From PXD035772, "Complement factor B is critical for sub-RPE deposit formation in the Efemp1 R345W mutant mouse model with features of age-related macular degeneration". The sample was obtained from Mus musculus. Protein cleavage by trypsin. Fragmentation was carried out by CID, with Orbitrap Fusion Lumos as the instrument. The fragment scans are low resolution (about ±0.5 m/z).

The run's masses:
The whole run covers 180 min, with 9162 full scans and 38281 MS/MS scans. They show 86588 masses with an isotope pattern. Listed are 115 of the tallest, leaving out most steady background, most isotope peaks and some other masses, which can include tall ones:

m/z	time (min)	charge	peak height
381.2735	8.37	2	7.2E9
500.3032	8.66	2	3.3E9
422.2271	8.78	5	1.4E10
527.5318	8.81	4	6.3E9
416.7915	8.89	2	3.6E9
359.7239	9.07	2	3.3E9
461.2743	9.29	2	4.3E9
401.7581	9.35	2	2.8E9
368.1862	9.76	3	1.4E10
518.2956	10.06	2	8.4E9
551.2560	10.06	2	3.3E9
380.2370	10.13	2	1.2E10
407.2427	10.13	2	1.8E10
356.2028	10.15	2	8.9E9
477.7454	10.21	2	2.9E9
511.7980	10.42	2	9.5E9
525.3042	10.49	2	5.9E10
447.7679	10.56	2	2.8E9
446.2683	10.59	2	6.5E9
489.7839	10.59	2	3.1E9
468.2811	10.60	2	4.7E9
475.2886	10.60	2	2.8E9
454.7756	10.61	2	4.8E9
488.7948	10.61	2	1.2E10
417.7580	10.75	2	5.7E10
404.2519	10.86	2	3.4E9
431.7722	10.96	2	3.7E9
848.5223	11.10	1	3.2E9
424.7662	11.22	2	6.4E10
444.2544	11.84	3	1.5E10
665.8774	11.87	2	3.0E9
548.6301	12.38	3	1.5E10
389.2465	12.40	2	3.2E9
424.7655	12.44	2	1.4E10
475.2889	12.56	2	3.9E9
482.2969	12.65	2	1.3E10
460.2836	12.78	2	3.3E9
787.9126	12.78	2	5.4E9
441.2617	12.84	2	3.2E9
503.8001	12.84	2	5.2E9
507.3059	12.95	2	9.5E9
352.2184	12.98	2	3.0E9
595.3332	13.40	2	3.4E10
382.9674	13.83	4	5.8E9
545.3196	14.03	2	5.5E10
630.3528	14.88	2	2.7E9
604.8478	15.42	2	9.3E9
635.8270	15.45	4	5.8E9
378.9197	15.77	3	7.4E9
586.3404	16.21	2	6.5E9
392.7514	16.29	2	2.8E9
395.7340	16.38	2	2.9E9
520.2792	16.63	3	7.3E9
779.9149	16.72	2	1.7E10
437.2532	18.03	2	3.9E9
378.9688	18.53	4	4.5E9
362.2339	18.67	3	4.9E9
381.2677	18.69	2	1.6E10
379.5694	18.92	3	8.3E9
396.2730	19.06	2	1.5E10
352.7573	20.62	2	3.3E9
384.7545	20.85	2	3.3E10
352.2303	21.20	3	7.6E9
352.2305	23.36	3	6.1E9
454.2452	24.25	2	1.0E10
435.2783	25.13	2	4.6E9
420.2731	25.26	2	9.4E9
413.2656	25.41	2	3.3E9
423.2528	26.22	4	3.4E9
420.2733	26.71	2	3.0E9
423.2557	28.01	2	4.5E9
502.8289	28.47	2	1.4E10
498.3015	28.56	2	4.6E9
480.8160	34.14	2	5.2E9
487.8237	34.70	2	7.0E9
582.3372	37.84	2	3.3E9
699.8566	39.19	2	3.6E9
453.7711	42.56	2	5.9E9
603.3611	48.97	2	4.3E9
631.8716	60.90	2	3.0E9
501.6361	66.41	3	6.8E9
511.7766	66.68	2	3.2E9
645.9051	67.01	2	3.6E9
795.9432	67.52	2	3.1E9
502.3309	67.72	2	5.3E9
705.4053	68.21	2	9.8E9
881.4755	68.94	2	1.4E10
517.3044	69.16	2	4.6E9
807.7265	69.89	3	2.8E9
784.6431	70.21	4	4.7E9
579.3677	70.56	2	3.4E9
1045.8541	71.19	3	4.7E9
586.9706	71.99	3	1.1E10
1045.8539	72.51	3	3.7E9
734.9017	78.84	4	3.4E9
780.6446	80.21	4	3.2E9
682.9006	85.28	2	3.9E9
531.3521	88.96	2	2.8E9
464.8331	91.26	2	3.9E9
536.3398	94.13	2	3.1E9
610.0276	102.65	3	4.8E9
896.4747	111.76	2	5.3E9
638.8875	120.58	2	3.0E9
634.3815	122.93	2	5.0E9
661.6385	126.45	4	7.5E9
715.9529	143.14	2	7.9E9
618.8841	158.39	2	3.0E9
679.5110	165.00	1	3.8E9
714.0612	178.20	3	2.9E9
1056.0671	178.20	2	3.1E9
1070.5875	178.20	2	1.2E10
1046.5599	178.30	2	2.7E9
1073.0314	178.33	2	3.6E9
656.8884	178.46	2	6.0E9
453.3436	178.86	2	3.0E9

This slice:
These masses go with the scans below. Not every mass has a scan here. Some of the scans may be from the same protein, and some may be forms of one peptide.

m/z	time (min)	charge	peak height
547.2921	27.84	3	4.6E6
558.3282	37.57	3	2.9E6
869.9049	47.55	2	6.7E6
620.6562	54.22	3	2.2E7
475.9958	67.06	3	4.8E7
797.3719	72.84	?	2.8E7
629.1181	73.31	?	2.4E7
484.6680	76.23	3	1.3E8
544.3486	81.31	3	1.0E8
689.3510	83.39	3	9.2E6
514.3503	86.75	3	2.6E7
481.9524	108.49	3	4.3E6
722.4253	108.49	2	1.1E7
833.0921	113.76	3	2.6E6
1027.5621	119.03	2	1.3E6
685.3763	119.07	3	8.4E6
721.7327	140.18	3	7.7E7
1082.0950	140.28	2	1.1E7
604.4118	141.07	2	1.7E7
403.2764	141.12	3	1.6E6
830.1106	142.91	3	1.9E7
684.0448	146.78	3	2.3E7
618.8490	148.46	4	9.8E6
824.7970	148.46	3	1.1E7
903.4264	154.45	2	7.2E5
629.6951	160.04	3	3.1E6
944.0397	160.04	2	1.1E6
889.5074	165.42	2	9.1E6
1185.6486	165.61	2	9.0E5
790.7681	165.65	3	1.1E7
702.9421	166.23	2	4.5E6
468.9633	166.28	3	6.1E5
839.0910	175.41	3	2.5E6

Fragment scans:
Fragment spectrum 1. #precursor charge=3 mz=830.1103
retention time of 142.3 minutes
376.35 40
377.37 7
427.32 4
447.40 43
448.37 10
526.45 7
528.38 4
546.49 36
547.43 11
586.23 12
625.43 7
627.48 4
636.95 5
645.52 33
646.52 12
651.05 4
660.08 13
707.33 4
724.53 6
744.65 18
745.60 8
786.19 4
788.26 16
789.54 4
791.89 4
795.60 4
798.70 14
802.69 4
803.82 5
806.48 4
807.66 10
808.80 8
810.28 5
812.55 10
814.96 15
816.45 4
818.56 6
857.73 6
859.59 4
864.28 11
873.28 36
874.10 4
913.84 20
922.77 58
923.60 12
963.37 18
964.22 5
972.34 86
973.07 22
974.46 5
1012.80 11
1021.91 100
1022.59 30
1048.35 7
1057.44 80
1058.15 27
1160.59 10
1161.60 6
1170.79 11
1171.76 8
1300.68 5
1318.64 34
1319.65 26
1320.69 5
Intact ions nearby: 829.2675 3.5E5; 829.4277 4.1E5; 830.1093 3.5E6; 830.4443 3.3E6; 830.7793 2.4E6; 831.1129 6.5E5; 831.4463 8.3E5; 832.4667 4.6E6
Best hit: (tmt)-VSAENEN(deam)GEGTPSEIVVVAK(tmt)
Confidence: fairly confident, 90%
Not ruled out: (tmt)-VSAEN(deam)ENGEGTPSEIVVVAK(tmt) (doubtful, 10%)
Too few site-determining ions to place the modification firmly.
Protein: Titin (Ttn, A2ASS6)
Matched peaks (top candidate):
y1: 376.35
y2: 447.40
y3: 546.49
y4: 645.52
y5: 744.65
y6: 857.73
y9: 1170.79
y9^2+: 586.23
b6: 859.59
b7: 974.46
b9: 1160.59
b11: 1318.64
b11^2+: 660.08
b14^2+: 816.45
b15^2+: 873.28
b16^2+: 922.77
b17^2+: 972.34
b18^2+: 1021.91
b19^2+: 1057.44
y14-18^2+: 806.48
b11-18: 1300.68
b11-18^2+: 651.05
b14-18^2+: 807.66
b18-18^2+: 1012.80
y1 iso1: 377.37
y2 iso1: 448.37
y3 iso1: 547.43
y4 iso1: 646.52
y5 iso1: 745.60
b9 iso1: 1161.60
y9 iso1: 1171.76
b11 iso1: 1319.65

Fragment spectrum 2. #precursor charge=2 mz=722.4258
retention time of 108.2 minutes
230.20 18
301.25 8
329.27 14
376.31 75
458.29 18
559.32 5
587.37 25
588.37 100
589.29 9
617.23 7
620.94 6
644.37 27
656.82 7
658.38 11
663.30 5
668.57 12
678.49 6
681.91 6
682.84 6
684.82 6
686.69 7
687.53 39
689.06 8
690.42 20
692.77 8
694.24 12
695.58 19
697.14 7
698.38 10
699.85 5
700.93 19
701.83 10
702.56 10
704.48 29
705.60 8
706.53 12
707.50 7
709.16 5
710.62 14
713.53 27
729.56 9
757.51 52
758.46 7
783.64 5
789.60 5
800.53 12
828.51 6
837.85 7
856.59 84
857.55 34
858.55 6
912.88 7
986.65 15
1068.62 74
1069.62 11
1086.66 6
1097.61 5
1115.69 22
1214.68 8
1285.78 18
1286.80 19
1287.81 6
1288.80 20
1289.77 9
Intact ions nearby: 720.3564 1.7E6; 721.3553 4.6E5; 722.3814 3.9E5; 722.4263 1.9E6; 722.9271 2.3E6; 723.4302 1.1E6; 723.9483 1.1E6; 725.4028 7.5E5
Best hit: (tmt)-VEEGIVPDK(tmt)
Confidence: confident, 99%
Not ruled out: n/a
Protein: Titin (Ttn, A2ASS6)
Matched peaks:
y1: 376.31
y3: 588.37
y4: 687.53
y5: 800.53
y6: 857.55
y7: 986.65
y8: 1115.69
b1: 329.27
b2: 458.29
b3: 587.37
b4: 644.37
b5: 757.51
b6: 856.59
b8: 1068.62
y5-17: 783.64
y8-18: 1097.61
a1: 301.25
a3: 559.32
a6: 828.51
precursor-18^2+: 713.53
y3 iso1: 589.29
b5 iso1: 758.46
y6 iso1: 858.55
b8 iso1: 1069.62

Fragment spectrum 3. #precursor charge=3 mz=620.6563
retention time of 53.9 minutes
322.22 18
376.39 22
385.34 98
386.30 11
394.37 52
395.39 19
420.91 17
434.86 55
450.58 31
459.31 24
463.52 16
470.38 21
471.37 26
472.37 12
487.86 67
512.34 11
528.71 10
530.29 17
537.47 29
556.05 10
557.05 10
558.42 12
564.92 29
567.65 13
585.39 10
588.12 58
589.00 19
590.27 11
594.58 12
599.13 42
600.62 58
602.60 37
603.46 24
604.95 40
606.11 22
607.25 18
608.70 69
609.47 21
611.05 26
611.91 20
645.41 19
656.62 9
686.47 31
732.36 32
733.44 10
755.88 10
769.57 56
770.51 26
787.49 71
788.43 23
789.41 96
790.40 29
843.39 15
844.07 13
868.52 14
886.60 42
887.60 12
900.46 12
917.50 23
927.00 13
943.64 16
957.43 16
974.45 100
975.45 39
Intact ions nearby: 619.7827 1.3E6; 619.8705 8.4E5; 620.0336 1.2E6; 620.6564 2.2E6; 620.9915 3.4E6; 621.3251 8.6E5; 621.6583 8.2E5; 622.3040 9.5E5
Best hit: (tmt)-IQSQTVGQGSDAHFR
Confidence: confident, 99%
Not ruled out: n/a
Protein: Titin (Ttn, A2ASS6)
Matched peaks:
y2: 322.22
y3: 459.31
y4: 530.29
y5: 645.41
y6: 732.36
y7: 789.41
y8: 917.50
y9: 974.45
y9^2+: 487.86
y10^2+: 537.47
y11^2+: 588.12
b2: 471.37
b3: 558.42
b4: 686.47
b5: 787.49
b6: 886.60
b7: 943.64
b9^2+: 564.92
b10^2+: 608.70
b14^2+: 843.39
y4-18: 512.34
y8-17: 900.46
b6-18: 868.52
b9-18^2+: 556.05
y6 iso1: 733.44
b5 iso1: 788.43
y7 iso1: 790.40
b6 iso1: 887.60
y9 iso1: 975.45

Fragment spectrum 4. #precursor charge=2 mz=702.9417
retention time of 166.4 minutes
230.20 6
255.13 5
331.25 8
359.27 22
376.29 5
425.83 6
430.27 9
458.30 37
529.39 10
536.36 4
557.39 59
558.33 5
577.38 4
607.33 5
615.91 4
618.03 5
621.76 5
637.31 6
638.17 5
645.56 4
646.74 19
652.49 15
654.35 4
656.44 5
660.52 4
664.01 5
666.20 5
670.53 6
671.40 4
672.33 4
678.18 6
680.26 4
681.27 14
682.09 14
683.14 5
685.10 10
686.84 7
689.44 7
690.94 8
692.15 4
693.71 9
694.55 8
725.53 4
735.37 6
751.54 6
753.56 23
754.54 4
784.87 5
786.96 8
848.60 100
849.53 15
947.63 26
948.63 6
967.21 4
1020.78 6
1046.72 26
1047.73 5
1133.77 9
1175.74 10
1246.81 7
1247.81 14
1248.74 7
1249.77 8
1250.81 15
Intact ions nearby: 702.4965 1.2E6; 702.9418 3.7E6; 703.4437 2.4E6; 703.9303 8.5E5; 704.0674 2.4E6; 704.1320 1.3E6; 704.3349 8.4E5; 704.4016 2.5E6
Best hit: (tmt)-EVVPVPVALPR
Confidence: confident, 99%
Not ruled out: n/a
Protein: Titin (Ttn, A2ASS6)
Matched peaks:
y6: 652.49
y7: 751.54
y7^2+: 376.29
y8: 848.60
y9: 947.63
y10: 1046.72
b1: 359.27
b2: 458.30
b3: 557.39
b4: 654.35
b5: 753.56
b8: 1020.78
b9: 1133.77
y2-17: 255.13
a1: 331.25
a2: 430.27
a3: 529.39
a5: 725.53
b3 iso1: 558.33
b5 iso1: 754.54
y8 iso1: 849.53
y9 iso1: 948.63
y10 iso1: 1047.73

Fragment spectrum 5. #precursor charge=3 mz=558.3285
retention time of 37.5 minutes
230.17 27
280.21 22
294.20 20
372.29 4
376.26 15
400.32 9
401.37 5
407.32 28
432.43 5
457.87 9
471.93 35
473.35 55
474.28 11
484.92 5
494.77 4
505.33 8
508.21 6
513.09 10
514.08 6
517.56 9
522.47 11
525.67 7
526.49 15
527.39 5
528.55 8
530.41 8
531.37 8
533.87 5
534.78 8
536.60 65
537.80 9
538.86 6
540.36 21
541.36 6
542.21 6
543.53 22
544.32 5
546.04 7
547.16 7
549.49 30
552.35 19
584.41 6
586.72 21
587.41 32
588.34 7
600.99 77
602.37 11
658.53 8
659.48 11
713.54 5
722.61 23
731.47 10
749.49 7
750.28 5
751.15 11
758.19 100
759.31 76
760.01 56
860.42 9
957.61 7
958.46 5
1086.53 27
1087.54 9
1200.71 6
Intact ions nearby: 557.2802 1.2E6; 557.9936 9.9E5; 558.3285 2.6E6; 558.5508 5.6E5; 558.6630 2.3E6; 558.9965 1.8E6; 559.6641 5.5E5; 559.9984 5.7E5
Best hit: (tmt)-K(tmt)PEEEEPK(tmt)
Confidence: confident, 99%
Not ruled out: n/a
Protein: Titin (Ttn, A2ASS6)
Matched peaks:
y1: 376.26
y2: 473.35
y3: 602.37
y4: 731.47
y5: 860.42
y7: 1086.53
b1: 587.41
b1^2+: 294.20
b3^2+: 407.32
b4^2+: 471.93
b5^2+: 536.60
b6: 1200.71
b6^2+: 600.99
y3-18: 584.41
y7-18^2+: 534.78
precursor-18^3+: 552.35
y2 iso1: 474.28
b1 iso1: 588.34
y7 iso1: 1087.54

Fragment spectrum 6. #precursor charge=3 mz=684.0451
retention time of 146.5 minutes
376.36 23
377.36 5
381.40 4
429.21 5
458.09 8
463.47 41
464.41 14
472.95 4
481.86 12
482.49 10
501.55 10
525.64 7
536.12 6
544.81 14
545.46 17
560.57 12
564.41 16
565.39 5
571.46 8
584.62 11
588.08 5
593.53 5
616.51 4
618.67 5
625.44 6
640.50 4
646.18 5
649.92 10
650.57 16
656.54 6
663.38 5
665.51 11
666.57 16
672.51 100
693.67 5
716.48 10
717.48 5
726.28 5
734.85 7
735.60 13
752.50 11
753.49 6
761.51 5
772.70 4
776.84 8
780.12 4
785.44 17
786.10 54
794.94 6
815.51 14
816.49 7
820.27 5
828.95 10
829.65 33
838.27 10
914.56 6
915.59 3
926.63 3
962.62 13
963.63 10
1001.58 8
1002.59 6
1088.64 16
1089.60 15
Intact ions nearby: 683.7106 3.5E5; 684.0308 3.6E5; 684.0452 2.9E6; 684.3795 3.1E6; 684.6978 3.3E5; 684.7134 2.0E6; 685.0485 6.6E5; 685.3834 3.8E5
Best hit: (tmt)-DVATAQWSPLSTTSK(tmt)
Confidence: confident, 99%
Not ruled out: n/a
Protein: Titin (Ttn, A2ASS6)
Matched peaks:
y1: 376.36
y2: 463.47
y3: 564.41
y4: 665.51
y5: 752.50
y7: 962.62
y7^2+: 481.86
b4: 616.51
b6: 815.51
b7: 1001.58
b7^2+: 501.55
b8: 1088.64
b8^2+: 544.81
b9^2+: 593.53
b10^2+: 649.92
b14^2+: 838.27
b13-18^2+: 785.44
b14-18^2+: 828.95
y1 iso1: 377.36
y2 iso1: 464.41
y3 iso1: 565.39
y5 iso1: 753.49
b6 iso1: 816.49
y7 iso1: 963.63
b7 iso1: 1002.59

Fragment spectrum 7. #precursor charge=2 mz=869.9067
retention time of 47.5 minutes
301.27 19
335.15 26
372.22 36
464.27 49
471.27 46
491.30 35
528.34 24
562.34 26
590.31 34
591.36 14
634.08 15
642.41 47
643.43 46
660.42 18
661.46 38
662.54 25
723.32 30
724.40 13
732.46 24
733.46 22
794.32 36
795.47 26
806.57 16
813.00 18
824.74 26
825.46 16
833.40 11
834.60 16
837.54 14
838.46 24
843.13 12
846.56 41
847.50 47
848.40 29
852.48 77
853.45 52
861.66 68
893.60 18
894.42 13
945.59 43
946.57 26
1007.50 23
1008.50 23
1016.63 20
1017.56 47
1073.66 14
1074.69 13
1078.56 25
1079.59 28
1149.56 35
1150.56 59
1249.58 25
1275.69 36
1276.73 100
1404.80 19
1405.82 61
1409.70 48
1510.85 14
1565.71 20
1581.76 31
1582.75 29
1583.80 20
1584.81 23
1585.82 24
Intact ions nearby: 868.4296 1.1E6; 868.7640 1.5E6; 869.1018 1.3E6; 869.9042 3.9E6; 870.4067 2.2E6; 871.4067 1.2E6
Best hit: (tmt)-TC(cam)VAANVAGSDEC(cam)R
Confidence: confident, 99%
Not ruled out: n/a
Protein: Titin (Ttn, A2ASS6)
Matched peaks:
y2: 335.15
y3: 464.27
y6: 723.32
y7: 794.32
y9: 1007.50
y10: 1078.56
y11: 1149.56
b2: 491.30
b3: 590.31
b4: 661.46
b5: 732.46
b6: 846.56
b7: 945.59
b8: 1016.63
b9: 1073.66
b11: 1275.69
b12: 1404.80
a3: 562.34
b3 iso1: 591.36
y6 iso1: 724.40
b7 iso1: 946.57

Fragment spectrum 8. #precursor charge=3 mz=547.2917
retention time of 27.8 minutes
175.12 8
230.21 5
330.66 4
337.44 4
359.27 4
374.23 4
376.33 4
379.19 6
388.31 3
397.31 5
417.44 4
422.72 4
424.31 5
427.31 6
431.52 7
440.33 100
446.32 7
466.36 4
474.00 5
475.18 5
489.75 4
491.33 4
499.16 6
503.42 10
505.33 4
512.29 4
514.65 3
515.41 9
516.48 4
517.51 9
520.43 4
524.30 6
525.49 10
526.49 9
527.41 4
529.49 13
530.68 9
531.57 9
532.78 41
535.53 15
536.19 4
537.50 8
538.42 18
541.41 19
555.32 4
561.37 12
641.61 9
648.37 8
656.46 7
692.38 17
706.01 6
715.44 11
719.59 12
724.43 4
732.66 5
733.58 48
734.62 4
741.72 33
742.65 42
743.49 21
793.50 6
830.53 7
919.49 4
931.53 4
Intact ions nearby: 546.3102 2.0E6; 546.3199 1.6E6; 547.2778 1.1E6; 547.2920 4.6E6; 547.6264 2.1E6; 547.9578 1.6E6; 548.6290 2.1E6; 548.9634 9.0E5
Best hit: (tmt)-ETTMTSSTQIRR
Confidence: confident, 99%
Not ruled out: n/a
Protein: Titin (Ttn, A2ASS6)
Matched peaks:
y1: 175.12
y7^2+: 424.31
y11^2+: 641.61
b1: 359.27
b3: 561.37
b4: 692.38
b5: 793.50
b6^2+: 440.33
b11^2+: 733.58
y3-17: 427.31
y4-17: 555.32
y5-17: 656.46
precursor-18^3+: 541.41

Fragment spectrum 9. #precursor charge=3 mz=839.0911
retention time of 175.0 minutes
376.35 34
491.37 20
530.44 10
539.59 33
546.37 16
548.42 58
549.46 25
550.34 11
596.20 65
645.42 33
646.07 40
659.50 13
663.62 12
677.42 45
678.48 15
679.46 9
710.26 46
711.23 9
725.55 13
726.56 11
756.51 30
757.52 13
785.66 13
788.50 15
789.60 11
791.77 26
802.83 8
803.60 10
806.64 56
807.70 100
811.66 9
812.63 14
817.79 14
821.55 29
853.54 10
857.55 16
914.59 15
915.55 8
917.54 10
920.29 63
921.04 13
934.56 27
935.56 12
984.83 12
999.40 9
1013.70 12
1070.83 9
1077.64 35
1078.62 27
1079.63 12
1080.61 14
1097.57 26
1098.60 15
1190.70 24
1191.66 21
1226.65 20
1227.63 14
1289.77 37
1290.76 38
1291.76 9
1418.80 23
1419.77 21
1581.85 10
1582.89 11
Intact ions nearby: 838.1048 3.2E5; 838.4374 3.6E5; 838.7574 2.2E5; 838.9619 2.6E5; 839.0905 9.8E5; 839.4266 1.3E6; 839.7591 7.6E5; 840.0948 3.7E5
Best hit: (tmt)-DGGSPITGYLVEYQEEGDK(tmt)
Confidence: confident, 99%
Not ruled out: n/a
Protein: Titin (Ttn, A2ASS6)
Matched peaks:
y1: 376.35
y2: 491.37
y3: 548.42
y4: 677.42
y5: 806.64
y6: 934.56
y7: 1097.57
y8: 1226.65
y9^2+: 663.62
b4: 546.37
b6: 756.51
b7: 857.55
b8: 914.59
b9: 1077.64
b9^2+: 539.59
b10: 1190.70
b10^2+: 596.20
b11: 1289.77
b11^2+: 645.42
b12: 1418.80
b12^2+: 710.26
b13: 1581.85
b13^2+: 791.77
b15^2+: 920.29
b16^2+: 984.83
b18^2+: 1070.83
y4-18: 659.50
y5-18: 788.50
y6-17: 917.54
y7-17: 1080.61
b9-18^2+ or y3-18: 530.44
y3 iso1: 549.46
y4 iso1: 678.48
b6 iso1: 757.52
b8 iso1: 915.55
y6 iso1: 935.56
b9 iso1: 1078.62
y7 iso1: 1098.60
b10 iso1: 1191.66
y8 iso1: 1227.63
b12 iso1: 1419.77
b13 iso1: 1582.89

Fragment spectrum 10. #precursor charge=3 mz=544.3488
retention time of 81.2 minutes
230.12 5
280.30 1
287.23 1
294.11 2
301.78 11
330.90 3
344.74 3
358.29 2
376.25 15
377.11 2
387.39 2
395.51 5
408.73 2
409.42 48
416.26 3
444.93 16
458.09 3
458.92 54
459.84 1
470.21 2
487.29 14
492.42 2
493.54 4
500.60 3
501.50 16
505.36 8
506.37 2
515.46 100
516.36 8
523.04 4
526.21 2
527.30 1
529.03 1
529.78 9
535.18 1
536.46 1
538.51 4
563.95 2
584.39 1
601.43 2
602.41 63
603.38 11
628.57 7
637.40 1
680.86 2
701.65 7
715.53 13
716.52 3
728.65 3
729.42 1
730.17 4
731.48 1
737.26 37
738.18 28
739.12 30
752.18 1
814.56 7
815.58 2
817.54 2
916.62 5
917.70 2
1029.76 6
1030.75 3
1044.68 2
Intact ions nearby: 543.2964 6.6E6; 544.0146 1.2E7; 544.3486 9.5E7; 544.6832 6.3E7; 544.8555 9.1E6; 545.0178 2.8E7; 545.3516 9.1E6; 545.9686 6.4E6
Best hit: (tmt)-K(tmt)TEVLPEK(tmt)
Confidence: confident, 99%
Not ruled out: n/a
Protein: Titin (Ttn, A2ASS6)
Matched peaks:
y1: 376.25
y2: 505.36
y3: 602.41
y3^2+: 301.78
y4: 715.53
y5: 814.56
y7: 1044.68
y7^2+: 523.04
b2^2+: 344.74
b3^2+: 409.42
b4: 916.62
b4^2+: 458.92
b5: 1029.76
b5^2+: 515.46
b6^2+: 563.95
b7^2+: 628.57
y2-18: 487.29
y1 iso1: 377.11
y3 iso1: 603.38
y4 iso1: 716.52
y5 iso1: 815.58
b4 iso1: 917.70
b5 iso1: 1030.75

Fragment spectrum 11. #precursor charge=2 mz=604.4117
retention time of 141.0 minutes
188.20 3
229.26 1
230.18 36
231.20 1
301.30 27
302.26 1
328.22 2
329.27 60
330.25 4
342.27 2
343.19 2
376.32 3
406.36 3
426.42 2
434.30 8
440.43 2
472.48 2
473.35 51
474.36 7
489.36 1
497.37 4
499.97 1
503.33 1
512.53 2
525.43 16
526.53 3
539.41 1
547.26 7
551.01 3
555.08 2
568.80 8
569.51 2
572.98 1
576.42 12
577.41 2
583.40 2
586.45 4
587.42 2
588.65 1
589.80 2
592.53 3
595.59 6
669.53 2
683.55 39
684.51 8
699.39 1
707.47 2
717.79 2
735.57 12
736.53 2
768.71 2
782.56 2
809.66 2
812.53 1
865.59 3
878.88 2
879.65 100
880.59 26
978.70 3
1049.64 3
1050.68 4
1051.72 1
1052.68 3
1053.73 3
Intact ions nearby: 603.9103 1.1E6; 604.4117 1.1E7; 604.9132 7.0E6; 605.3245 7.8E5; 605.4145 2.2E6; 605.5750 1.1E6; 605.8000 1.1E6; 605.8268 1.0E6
Best hit: (tmt)-VPVPIPK(tmt)
Confidence: confident, 98%
Not ruled out: n/a
Protein: Titin (Ttn, A2ASS6)
Matched peaks:
y1: 376.32
y2: 473.35
y3: 586.45
y4: 683.55
y4^2+: 342.27
y6: 879.65
b1: 329.27
b2: 426.42
b3: 525.43
b5: 735.57
y3-17: 569.51
a1: 301.30
a3: 497.37
precursor-18^2+: 595.59
y2 iso1: 474.36
b3 iso1: 526.53
y4 iso1: 684.51
b5 iso1: 736.53
y6 iso1: 880.59

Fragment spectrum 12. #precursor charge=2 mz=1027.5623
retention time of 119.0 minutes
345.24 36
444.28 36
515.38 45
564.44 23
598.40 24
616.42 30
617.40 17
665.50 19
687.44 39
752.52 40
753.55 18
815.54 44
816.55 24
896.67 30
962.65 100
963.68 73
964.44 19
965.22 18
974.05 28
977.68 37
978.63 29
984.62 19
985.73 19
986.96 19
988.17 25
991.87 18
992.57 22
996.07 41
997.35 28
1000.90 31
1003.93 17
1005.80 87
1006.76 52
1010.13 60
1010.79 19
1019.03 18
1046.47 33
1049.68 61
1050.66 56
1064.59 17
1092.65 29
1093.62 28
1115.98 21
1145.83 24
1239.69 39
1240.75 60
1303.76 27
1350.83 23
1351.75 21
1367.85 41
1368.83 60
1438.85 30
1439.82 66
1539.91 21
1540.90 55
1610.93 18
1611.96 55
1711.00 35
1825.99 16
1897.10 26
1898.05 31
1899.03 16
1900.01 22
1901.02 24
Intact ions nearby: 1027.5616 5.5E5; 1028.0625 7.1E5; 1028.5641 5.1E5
Relative to scan 6, this peptide measures about 4.00 Da heavier. Shared peaks include that scan's b4, b6, y3, y4, y5 and y7. Moved by the same mass: that scan's b8 to 1092.65.
Best hit: (tmt)-DVATAQW(kyn)SPLSTTSK(tmt)
Confidence: fairly confident, 90%
Not ruled out: n/a
Protein: Titin (Ttn, A2ASS6)
Matched peaks:
y3: 564.44
y4: 665.50
y5: 752.52
y7: 962.65
y8: 1049.68
y9: 1239.69
y10: 1367.85
y11: 1438.85
y12: 1539.91
y13: 1610.93
b1: 345.24
b2: 444.28
b3: 515.38
b4: 616.42
b5: 687.44
b6: 815.54
b8: 1092.65
y10-17: 1350.83
b4-18: 598.40
a8: 1064.59
y5 iso1: 753.55
b6 iso1: 816.55
y7 iso1: 963.68
y10-17 iso1: 1351.75

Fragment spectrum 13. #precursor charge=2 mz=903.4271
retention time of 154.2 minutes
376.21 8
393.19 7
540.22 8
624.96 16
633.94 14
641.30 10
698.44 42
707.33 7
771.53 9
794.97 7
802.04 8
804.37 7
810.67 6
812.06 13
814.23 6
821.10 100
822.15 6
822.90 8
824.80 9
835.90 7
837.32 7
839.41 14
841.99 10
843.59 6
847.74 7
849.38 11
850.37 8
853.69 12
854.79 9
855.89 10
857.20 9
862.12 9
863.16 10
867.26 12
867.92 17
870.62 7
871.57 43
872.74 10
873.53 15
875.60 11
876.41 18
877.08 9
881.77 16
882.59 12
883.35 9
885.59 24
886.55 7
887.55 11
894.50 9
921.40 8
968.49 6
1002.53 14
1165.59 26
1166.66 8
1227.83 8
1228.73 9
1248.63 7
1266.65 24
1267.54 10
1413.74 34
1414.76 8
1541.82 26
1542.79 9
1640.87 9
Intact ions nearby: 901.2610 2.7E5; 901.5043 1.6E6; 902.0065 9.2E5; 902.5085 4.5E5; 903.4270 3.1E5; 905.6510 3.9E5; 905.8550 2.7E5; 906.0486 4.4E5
Best hit: (tmt)-NLTEGEEYTFQVM(ox)
Confidence: confident, 99%
Not ruled out: n/a
Protein: Titin (Ttn, A2ASS6)
Matched peaks:
y3: 393.19
y4: 540.22
y5: 641.30
y6: 804.37
b6: 873.53
b7: 1002.53
b8: 1165.59
b9: 1266.65
b10: 1413.74
b11: 1541.82
b12: 1640.87
y3-17: 376.21
precursor-18^2+: 894.50
b8 iso1: 1166.66
b9 iso1: 1267.54
b10 iso1: 1414.76
b11 iso1: 1542.79

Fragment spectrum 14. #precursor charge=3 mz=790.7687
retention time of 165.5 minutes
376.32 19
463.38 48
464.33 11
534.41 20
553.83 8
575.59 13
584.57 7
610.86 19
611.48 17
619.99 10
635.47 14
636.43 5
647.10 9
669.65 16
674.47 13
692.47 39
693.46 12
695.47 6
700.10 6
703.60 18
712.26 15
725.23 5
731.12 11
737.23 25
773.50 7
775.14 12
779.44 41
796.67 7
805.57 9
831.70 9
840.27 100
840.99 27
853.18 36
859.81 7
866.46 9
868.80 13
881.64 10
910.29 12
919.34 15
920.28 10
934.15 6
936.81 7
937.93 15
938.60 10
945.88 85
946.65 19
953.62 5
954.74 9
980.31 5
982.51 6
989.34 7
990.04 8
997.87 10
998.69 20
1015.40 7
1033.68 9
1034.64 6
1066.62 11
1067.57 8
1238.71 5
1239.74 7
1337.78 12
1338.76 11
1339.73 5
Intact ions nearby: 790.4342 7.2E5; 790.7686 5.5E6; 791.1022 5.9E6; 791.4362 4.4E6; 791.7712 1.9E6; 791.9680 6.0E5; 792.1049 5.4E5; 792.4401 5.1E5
Best hit: (tmt)-SDTGLYSITAVNNLGTASK(tmt)
Confidence: confident, 99%
Not ruled out: n/a
Protein: Titin (Ttn, A2ASS6)
Matched peaks:
y1: 376.32
y2: 463.38
y3: 534.41
y4: 635.47
y5: 692.47
y6: 805.57
y8: 1033.68
b6: 866.46
b7: 953.62
b8: 1066.62
b9^2+: 584.57
b10: 1238.71
b10^2+: 619.99
b11: 1337.78
b11^2+: 669.65
b14^2+: 840.27
b15^2+: 868.80
b17^2+: 954.74
y5-18: 674.47
b9-18^2+: 575.59
b10-18^2+: 610.86
b17-18^2+: 945.88
b16^2+ or y16^2+: 919.34
y2 iso1: 464.33
y4 iso1: 636.43
y5 iso1: 693.46
y8 iso1: 1034.64
b8 iso1: 1067.57
b11 iso1: 1338.76

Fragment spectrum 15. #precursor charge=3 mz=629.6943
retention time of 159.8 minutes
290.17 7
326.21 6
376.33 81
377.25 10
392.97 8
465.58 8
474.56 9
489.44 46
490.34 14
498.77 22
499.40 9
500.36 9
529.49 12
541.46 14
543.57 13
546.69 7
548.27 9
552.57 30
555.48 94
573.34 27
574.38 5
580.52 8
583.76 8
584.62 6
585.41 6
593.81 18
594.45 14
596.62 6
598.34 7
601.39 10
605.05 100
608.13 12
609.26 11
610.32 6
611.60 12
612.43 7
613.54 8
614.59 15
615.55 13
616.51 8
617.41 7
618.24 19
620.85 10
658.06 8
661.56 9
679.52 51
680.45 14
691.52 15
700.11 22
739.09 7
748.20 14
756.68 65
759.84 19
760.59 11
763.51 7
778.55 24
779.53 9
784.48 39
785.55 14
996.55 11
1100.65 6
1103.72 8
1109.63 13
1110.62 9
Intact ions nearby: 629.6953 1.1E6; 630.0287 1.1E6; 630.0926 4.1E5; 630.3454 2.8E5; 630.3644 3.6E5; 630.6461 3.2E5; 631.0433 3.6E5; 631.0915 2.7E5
Best hit: (tmt)-ATGNPNPDIVW(kyn)LK(tmt)
Confidence: fairly confident, 90%
Not ruled out: n/a
Protein: Titin (Ttn, A2ASS6)
Matched peaks:
y1: 376.33
y2: 489.44
y3: 679.52
y4: 778.55
y7: 1103.72
y7^2+: 552.57
y9^2+: 658.06
b4: 573.34
b6: 784.48
b6^2+: 392.97
b8: 996.55
b8^2+: 498.77
b9: 1109.63
b9^2+: 555.48
b10^2+: 605.05
b11^2+: 700.11
b12^2+: 756.68
y4-18: 760.59
y7-18^2+: 543.57
y1 iso1: 377.25
y2 iso1: 490.34
b4 iso1: 574.38
y3 iso1: 680.45
y4 iso1: 779.53
b6 iso1: 785.55
b9 iso1: 1110.62

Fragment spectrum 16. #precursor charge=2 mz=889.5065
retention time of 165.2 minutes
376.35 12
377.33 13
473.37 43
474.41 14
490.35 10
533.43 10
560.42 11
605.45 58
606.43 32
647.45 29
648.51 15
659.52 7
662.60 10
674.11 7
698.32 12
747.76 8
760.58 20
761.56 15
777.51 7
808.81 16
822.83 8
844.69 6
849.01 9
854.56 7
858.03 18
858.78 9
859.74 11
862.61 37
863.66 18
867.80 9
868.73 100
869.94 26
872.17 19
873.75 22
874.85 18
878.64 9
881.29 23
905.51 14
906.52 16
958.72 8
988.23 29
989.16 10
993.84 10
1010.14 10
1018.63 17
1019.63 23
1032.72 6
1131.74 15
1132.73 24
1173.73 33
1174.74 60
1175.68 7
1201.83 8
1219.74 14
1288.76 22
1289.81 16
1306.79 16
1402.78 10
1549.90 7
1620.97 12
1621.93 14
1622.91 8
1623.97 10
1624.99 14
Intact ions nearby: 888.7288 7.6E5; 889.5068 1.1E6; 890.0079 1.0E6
Best hit: (tmt)-FLDGNEIISSPK(tmt)
Confidence: confident, 99%
Not ruled out: n/a
Protein: Titin (Ttn, A2ASS6)
Matched peaks:
y1: 376.35
y2: 473.37
y3: 560.42
y4: 647.45
y5: 760.58
y6: 873.75
y9: 1173.73
y10: 1288.76
b1: 377.33
b2: 490.35
b3: 605.45
b6: 905.51
b7: 1018.63
b8: 1131.74
b11: 1402.78
y2 iso1: 474.41
y4 iso1: 648.51
y10 iso1: 1289.81

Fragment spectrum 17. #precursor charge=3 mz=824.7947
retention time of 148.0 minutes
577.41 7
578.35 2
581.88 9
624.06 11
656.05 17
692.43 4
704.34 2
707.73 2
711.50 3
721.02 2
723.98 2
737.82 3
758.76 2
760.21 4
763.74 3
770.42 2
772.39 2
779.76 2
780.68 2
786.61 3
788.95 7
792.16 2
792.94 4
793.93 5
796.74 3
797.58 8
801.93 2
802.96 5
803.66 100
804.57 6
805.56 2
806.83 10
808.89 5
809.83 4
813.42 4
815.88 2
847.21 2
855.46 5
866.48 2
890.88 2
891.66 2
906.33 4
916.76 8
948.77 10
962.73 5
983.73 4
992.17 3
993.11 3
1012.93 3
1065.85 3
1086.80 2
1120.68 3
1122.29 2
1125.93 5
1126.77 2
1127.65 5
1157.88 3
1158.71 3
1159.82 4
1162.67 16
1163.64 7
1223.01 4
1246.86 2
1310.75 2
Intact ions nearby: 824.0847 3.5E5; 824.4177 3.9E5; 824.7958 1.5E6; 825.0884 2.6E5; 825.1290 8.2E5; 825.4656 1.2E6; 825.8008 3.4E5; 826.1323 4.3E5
Best hit: (tmt)-AM(ox)TITW(kyn)K(tmt)PPLYDGGSK(tmt)
Confidence: fairly confident, 90%
Not ruled out: n/a
Protein: Titin (Ttn, A2ASS6)
Matched peaks:
y4: 577.41
y5: 692.43
y9: 1162.67
y9^2+: 581.88
y13^2+: 962.73
y15^2+: 1086.80
b7: 1310.75
b7^2+: 656.05
b12^2+: 948.77
y4 iso1: 578.35
y9 iso1: 1163.64

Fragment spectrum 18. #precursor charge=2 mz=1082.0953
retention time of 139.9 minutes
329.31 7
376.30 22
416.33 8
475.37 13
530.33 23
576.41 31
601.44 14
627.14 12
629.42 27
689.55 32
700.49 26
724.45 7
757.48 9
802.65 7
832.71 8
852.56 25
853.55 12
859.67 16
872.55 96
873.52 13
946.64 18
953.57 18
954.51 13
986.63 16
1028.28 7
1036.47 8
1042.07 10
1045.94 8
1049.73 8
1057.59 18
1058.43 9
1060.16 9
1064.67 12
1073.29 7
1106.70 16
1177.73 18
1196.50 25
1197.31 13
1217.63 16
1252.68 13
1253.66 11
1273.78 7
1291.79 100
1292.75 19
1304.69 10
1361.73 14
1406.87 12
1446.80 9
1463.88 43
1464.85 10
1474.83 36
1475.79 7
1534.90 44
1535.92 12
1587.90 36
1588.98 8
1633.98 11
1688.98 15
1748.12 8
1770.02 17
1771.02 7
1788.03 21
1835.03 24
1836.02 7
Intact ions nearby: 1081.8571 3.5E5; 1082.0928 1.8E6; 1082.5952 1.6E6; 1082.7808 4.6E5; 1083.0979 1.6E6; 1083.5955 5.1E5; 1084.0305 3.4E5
Best hit: (tmt)-VSNVAGDNAC(cam)SGILTVK(tmt)
Confidence: confident, 99%
Not ruled out: n/a
Protein: Titin (Ttn, A2ASS6)
Matched peaks:
y1: 376.30
y2: 475.37
y3: 576.41
y4: 689.55
y5: 802.65
y6: 859.67
y7: 946.64
y8: 1106.70
y9: 1177.73
y10: 1291.79
y11: 1406.87
y12: 1463.88
y13: 1534.90
y14: 1633.98
y15: 1748.12
y16: 1835.03
b1: 329.31
b2: 416.33
b3: 530.33
b4: 629.42
b5: 700.49
b6: 757.48
b7: 872.55
b8: 986.63
b9: 1057.59
b10: 1217.63
b11: 1304.69
b12: 1361.73
b13: 1474.83
b14: 1587.90
b15: 1688.98
b16: 1788.03
y10-18: 1273.78
b16-18: 1770.02
a4: 601.44
y12-17 or a13: 1446.80
precursor-18^2+: 1073.29
b7 iso1: 873.52
b9 iso1: 1058.43
y10 iso1: 1292.75
y12 iso1: 1464.85
b13 iso1: 1475.79
y13 iso1: 1535.92
b14 iso1: 1588.98
y16 iso1: 1836.02

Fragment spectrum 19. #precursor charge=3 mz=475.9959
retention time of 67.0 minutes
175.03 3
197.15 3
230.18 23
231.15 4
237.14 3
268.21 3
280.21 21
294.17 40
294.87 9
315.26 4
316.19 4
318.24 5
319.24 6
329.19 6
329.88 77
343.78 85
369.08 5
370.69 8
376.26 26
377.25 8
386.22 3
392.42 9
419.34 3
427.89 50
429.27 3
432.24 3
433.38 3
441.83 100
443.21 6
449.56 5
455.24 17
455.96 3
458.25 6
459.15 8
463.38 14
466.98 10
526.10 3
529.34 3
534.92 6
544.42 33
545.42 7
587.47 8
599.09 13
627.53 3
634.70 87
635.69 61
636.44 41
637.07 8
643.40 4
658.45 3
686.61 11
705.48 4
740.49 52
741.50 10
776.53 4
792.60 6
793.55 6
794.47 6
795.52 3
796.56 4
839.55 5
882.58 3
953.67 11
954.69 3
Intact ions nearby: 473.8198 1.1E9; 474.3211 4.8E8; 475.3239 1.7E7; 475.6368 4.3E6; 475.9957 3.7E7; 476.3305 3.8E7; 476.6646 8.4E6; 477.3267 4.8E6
Best hit: (tmt)-K(tmt)VPVAPK(tmt)
Confidence: confident, 99%
Not ruled out: n/a
Protein: Titin (Ttn, A2ASS6)
Matched peaks:
y1: 376.26
y2^2+: 237.14
y3: 544.42
y4: 643.40
y5: 740.49
y5^2+: 370.69
y6: 839.55
b1: 587.47
b1^2+: 294.17
b2: 686.61
b2^2+: 343.78
b3^2+: 392.42
b4: 882.58
b4^2+: 441.83
b5: 953.67
y2-18: 455.24
a2: 658.45
y1 iso1: 377.25
y3 iso1: 545.42
y5 iso1: 741.50
b5 iso1: 954.69

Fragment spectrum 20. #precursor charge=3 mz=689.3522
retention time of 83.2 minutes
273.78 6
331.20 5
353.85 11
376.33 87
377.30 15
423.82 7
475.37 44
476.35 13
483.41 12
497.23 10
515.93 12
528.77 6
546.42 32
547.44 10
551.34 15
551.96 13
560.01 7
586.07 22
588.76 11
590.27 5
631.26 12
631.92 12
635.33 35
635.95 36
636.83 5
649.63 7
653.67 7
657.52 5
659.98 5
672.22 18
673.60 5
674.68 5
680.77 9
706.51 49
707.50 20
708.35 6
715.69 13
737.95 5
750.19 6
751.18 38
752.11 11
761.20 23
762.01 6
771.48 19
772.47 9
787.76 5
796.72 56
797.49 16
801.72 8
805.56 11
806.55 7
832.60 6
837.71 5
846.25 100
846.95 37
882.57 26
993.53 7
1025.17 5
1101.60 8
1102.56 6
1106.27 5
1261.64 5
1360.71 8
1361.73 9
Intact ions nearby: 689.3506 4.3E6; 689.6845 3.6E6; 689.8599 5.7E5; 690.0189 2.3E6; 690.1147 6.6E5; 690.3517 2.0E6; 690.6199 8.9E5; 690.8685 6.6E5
Best hit: (tmt)-AQNEVGSDAC(cam)VC(cam)AVK(tmt)
Confidence: confident, 99%
Not ruled out: n/a
Protein: Titin (Ttn, A2ASS6)
Matched peaks:
y1: 376.33
y2: 475.37
y3: 546.42
y3^2+: 273.78
y4: 706.51
y4^2+: 353.85
y5: 805.56
y6^2+: 483.41
b5: 771.48
b8^2+: 515.93
b9: 1101.60
b9^2+: 551.34
b10: 1261.64
b10^2+: 631.26
b11: 1360.71
b11^2+: 680.77
b12^2+: 761.20
b13^2+: 796.72
b14^2+: 846.25
y1 iso1: 377.30
y2 iso1: 476.35
y3 iso1: 547.44
y4 iso1: 707.50
b5 iso1: 772.47
y5 iso1: 806.55
b9 iso1: 1102.56

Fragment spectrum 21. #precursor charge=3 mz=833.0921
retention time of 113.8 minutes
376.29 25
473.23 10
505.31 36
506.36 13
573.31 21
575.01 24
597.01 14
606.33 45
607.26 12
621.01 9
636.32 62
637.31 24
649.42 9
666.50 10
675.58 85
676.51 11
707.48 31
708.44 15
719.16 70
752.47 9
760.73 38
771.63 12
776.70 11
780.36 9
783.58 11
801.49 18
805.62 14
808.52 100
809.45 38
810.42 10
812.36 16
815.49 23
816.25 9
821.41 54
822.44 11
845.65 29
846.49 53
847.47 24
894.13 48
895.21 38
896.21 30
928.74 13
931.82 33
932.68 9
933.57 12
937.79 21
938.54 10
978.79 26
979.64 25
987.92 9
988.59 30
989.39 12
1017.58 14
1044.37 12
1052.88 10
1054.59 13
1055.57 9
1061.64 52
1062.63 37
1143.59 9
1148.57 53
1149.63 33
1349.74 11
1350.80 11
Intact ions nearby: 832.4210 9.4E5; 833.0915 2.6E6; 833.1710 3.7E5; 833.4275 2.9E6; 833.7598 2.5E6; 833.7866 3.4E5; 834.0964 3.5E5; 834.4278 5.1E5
Best hit: (tmt)-NEYPLSQSPNC(cam)GITTTEK(tmt)
Confidence: confident, 99%
Not ruled out: n/a
Protein: Titin (Ttn, A2ASS6)
Matched peaks:
y1: 376.29
y2: 505.31
y3: 606.33
y4: 707.48
y5: 808.52
y10: 1349.74
y10^2+: 675.58
y11^2+: 719.16
y15^2+: 931.82
b2: 473.23
b3: 636.32
b5: 846.49
b6: 933.57
b8: 1148.57
b11^2+: 760.73
b13^2+: 845.65
y10-18^2+: 666.50
b17^2+ or b7: 1061.64
y2 iso1: 506.36
y3 iso1: 607.26
b3 iso1: 637.31
y4 iso1: 708.44
y5 iso1: 809.45
b5 iso1: 847.47
b8 iso1: 1149.63
y10 iso1: 1350.80

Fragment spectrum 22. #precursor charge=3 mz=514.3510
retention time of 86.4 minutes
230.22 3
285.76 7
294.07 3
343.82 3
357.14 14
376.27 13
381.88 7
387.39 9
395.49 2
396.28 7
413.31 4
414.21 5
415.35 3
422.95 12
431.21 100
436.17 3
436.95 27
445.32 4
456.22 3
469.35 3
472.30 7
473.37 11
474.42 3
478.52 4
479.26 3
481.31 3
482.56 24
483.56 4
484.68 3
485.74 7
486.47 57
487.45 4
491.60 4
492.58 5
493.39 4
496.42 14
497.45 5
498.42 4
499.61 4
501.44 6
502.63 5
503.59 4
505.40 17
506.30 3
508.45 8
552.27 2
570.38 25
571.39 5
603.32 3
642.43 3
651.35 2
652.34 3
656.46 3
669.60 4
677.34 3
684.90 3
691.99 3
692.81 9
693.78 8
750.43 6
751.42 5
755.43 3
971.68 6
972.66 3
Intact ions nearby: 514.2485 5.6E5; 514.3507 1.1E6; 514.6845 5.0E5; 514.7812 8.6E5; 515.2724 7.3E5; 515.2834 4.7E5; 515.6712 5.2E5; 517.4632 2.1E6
Best hit: (tmt)-K(tmt)VSVVPPK(tmt)
Confidence: confident, 99%
Not ruled out: n/a
Protein: Titin (Ttn, A2ASS6)
Matched peaks:
y1: 376.27
y2: 473.37
y3: 570.38
b3^2+: 387.39
b4^2+: 436.95
b5: 971.68
b5^2+: 486.47
y2 iso1: 474.42
y3 iso1: 571.39
b5 iso1: 972.66

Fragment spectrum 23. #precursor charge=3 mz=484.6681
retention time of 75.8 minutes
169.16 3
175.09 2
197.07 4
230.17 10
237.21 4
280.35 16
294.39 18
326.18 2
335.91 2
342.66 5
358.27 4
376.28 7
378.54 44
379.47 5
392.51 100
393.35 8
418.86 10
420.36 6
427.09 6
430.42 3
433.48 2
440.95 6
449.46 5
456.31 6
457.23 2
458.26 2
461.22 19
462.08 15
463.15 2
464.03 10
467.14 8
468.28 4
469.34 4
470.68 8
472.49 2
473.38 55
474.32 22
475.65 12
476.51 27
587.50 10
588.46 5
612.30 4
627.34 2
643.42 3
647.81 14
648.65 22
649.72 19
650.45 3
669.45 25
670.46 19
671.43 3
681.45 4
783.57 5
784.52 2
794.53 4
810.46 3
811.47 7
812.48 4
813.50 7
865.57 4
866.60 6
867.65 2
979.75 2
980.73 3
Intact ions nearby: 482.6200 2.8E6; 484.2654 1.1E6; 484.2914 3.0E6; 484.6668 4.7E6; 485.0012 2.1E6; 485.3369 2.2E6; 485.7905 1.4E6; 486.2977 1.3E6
Best hit: (tmt)-K(tmt)PVPVPK(tmt)
Confidence: leaning, 70%
Not ruled out: n/a
Protein: Titin (Ttn, A2ASS6), if the peptide is right
Matched peaks:
y1: 376.28
y2: 473.38
y4: 669.45
y6: 865.57
y6^2+: 433.48
b1: 587.50
b1^2+: 294.39
b3: 783.57
b3^2+: 392.51
b4^2+: 440.95
b5: 979.75
y1-18: 358.27
y2-17: 456.31
y2-17 iso1: 457.23
y2 iso1: 474.32
b1 iso1: 588.46
b3 iso1: 784.52

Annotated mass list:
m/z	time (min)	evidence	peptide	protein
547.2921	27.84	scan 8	(tmt)-ETTMTSSTQIRR	Ttn
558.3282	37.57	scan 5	(tmt)-K(tmt)PEEEEPK(tmt)	Ttn
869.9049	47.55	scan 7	(tmt)-TC(cam)VAANVAGSDEC(cam)R	Ttn
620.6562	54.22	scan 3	(tmt)-IQSQTVGQGSDAHFR	Ttn
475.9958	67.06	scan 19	(tmt)-K(tmt)VPVAPK(tmt)	Ttn
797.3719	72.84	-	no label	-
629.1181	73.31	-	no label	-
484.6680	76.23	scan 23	(tmt)-K(tmt)PVPVPK(tmt) (uncertain)	Ttn, if the peptide is right
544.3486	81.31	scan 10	(tmt)-K(tmt)TEVLPEK(tmt)	Ttn
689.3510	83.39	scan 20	(tmt)-AQNEVGSDAC(cam)VC(cam)AVK(tmt)	Ttn
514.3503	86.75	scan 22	(tmt)-K(tmt)VSVVPPK(tmt)	Ttn
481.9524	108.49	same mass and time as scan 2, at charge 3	(tmt)-VEEGIVPDK(tmt)	Ttn
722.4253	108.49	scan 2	(tmt)-VEEGIVPDK(tmt)	Ttn
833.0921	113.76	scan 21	(tmt)-NEYPLSQSPNC(cam)GITTTEK(tmt)	Ttn
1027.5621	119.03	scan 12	(tmt)-DVATAQW(kyn)SPLSTTSK(tmt)	Ttn
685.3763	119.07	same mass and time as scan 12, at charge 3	(tmt)-DVATAQW(kyn)SPLSTTSK(tmt)	Ttn
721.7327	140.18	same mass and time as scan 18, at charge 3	(tmt)-VSNVAGDNAC(cam)SGILTVK(tmt)	Ttn
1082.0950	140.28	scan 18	(tmt)-VSNVAGDNAC(cam)SGILTVK(tmt)	Ttn
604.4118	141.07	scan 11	(tmt)-VPVPIPK(tmt)	Ttn
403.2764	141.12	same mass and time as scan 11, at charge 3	(tmt)-VPVPIPK(tmt)	Ttn
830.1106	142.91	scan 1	(tmt)-VSAENEN(deam)GEGTPSEIVVVAK(tmt) (site uncertain)	Ttn
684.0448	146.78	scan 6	(tmt)-DVATAQWSPLSTTSK(tmt)	Ttn
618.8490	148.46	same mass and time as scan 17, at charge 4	(tmt)-AM(ox)TITW(kyn)K(tmt)PPLYDGGSK(tmt)	Ttn
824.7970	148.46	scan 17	(tmt)-AM(ox)TITW(kyn)K(tmt)PPLYDGGSK(tmt)	Ttn
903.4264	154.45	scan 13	(tmt)-NLTEGEEYTFQVM(ox)	Ttn
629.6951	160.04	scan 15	(tmt)-ATGNPNPDIVW(kyn)LK(tmt)	Ttn
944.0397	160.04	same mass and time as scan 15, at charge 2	(tmt)-ATGNPNPDIVW(kyn)LK(tmt)	Ttn
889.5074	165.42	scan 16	(tmt)-FLDGNEIISSPK(tmt)	Ttn
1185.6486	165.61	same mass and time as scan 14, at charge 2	(tmt)-SDTGLYSITAVNNLGTASK(tmt)	Ttn
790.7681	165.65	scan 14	(tmt)-SDTGLYSITAVNNLGTASK(tmt)	Ttn
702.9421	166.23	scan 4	(tmt)-EVVPVPVALPR	Ttn
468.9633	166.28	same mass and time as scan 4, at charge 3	(tmt)-EVVPVPVALPR	Ttn
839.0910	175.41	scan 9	(tmt)-DGGSPITGYLVEYQEEGDK(tmt)	Ttn

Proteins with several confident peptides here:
- Scans 1, 2, 3, 4, 5, 6, 7, 8, 9, 10, 11, 12, 13, 14, 15, 16, 17, 18, 19, 20, 21 and 22: 21 peptides of Titin (Ttn, A2ASS6). These scans cover residues 360-371, 1585-1597, 2090-2104, 6199-6215, 6479-6493, 6759-6772, 7663-7674, 7851-7868, 10187-10193, 10997-11007, 11771-11778, 11799-11805, 12567-12574, 12747-12754, 16135-16143, 16384-16399, 17978-17996, 19139-19153, 19225-19243, 21744-21763 and 22815-22827 of its 35213 residues. Scan 23 may belong here too.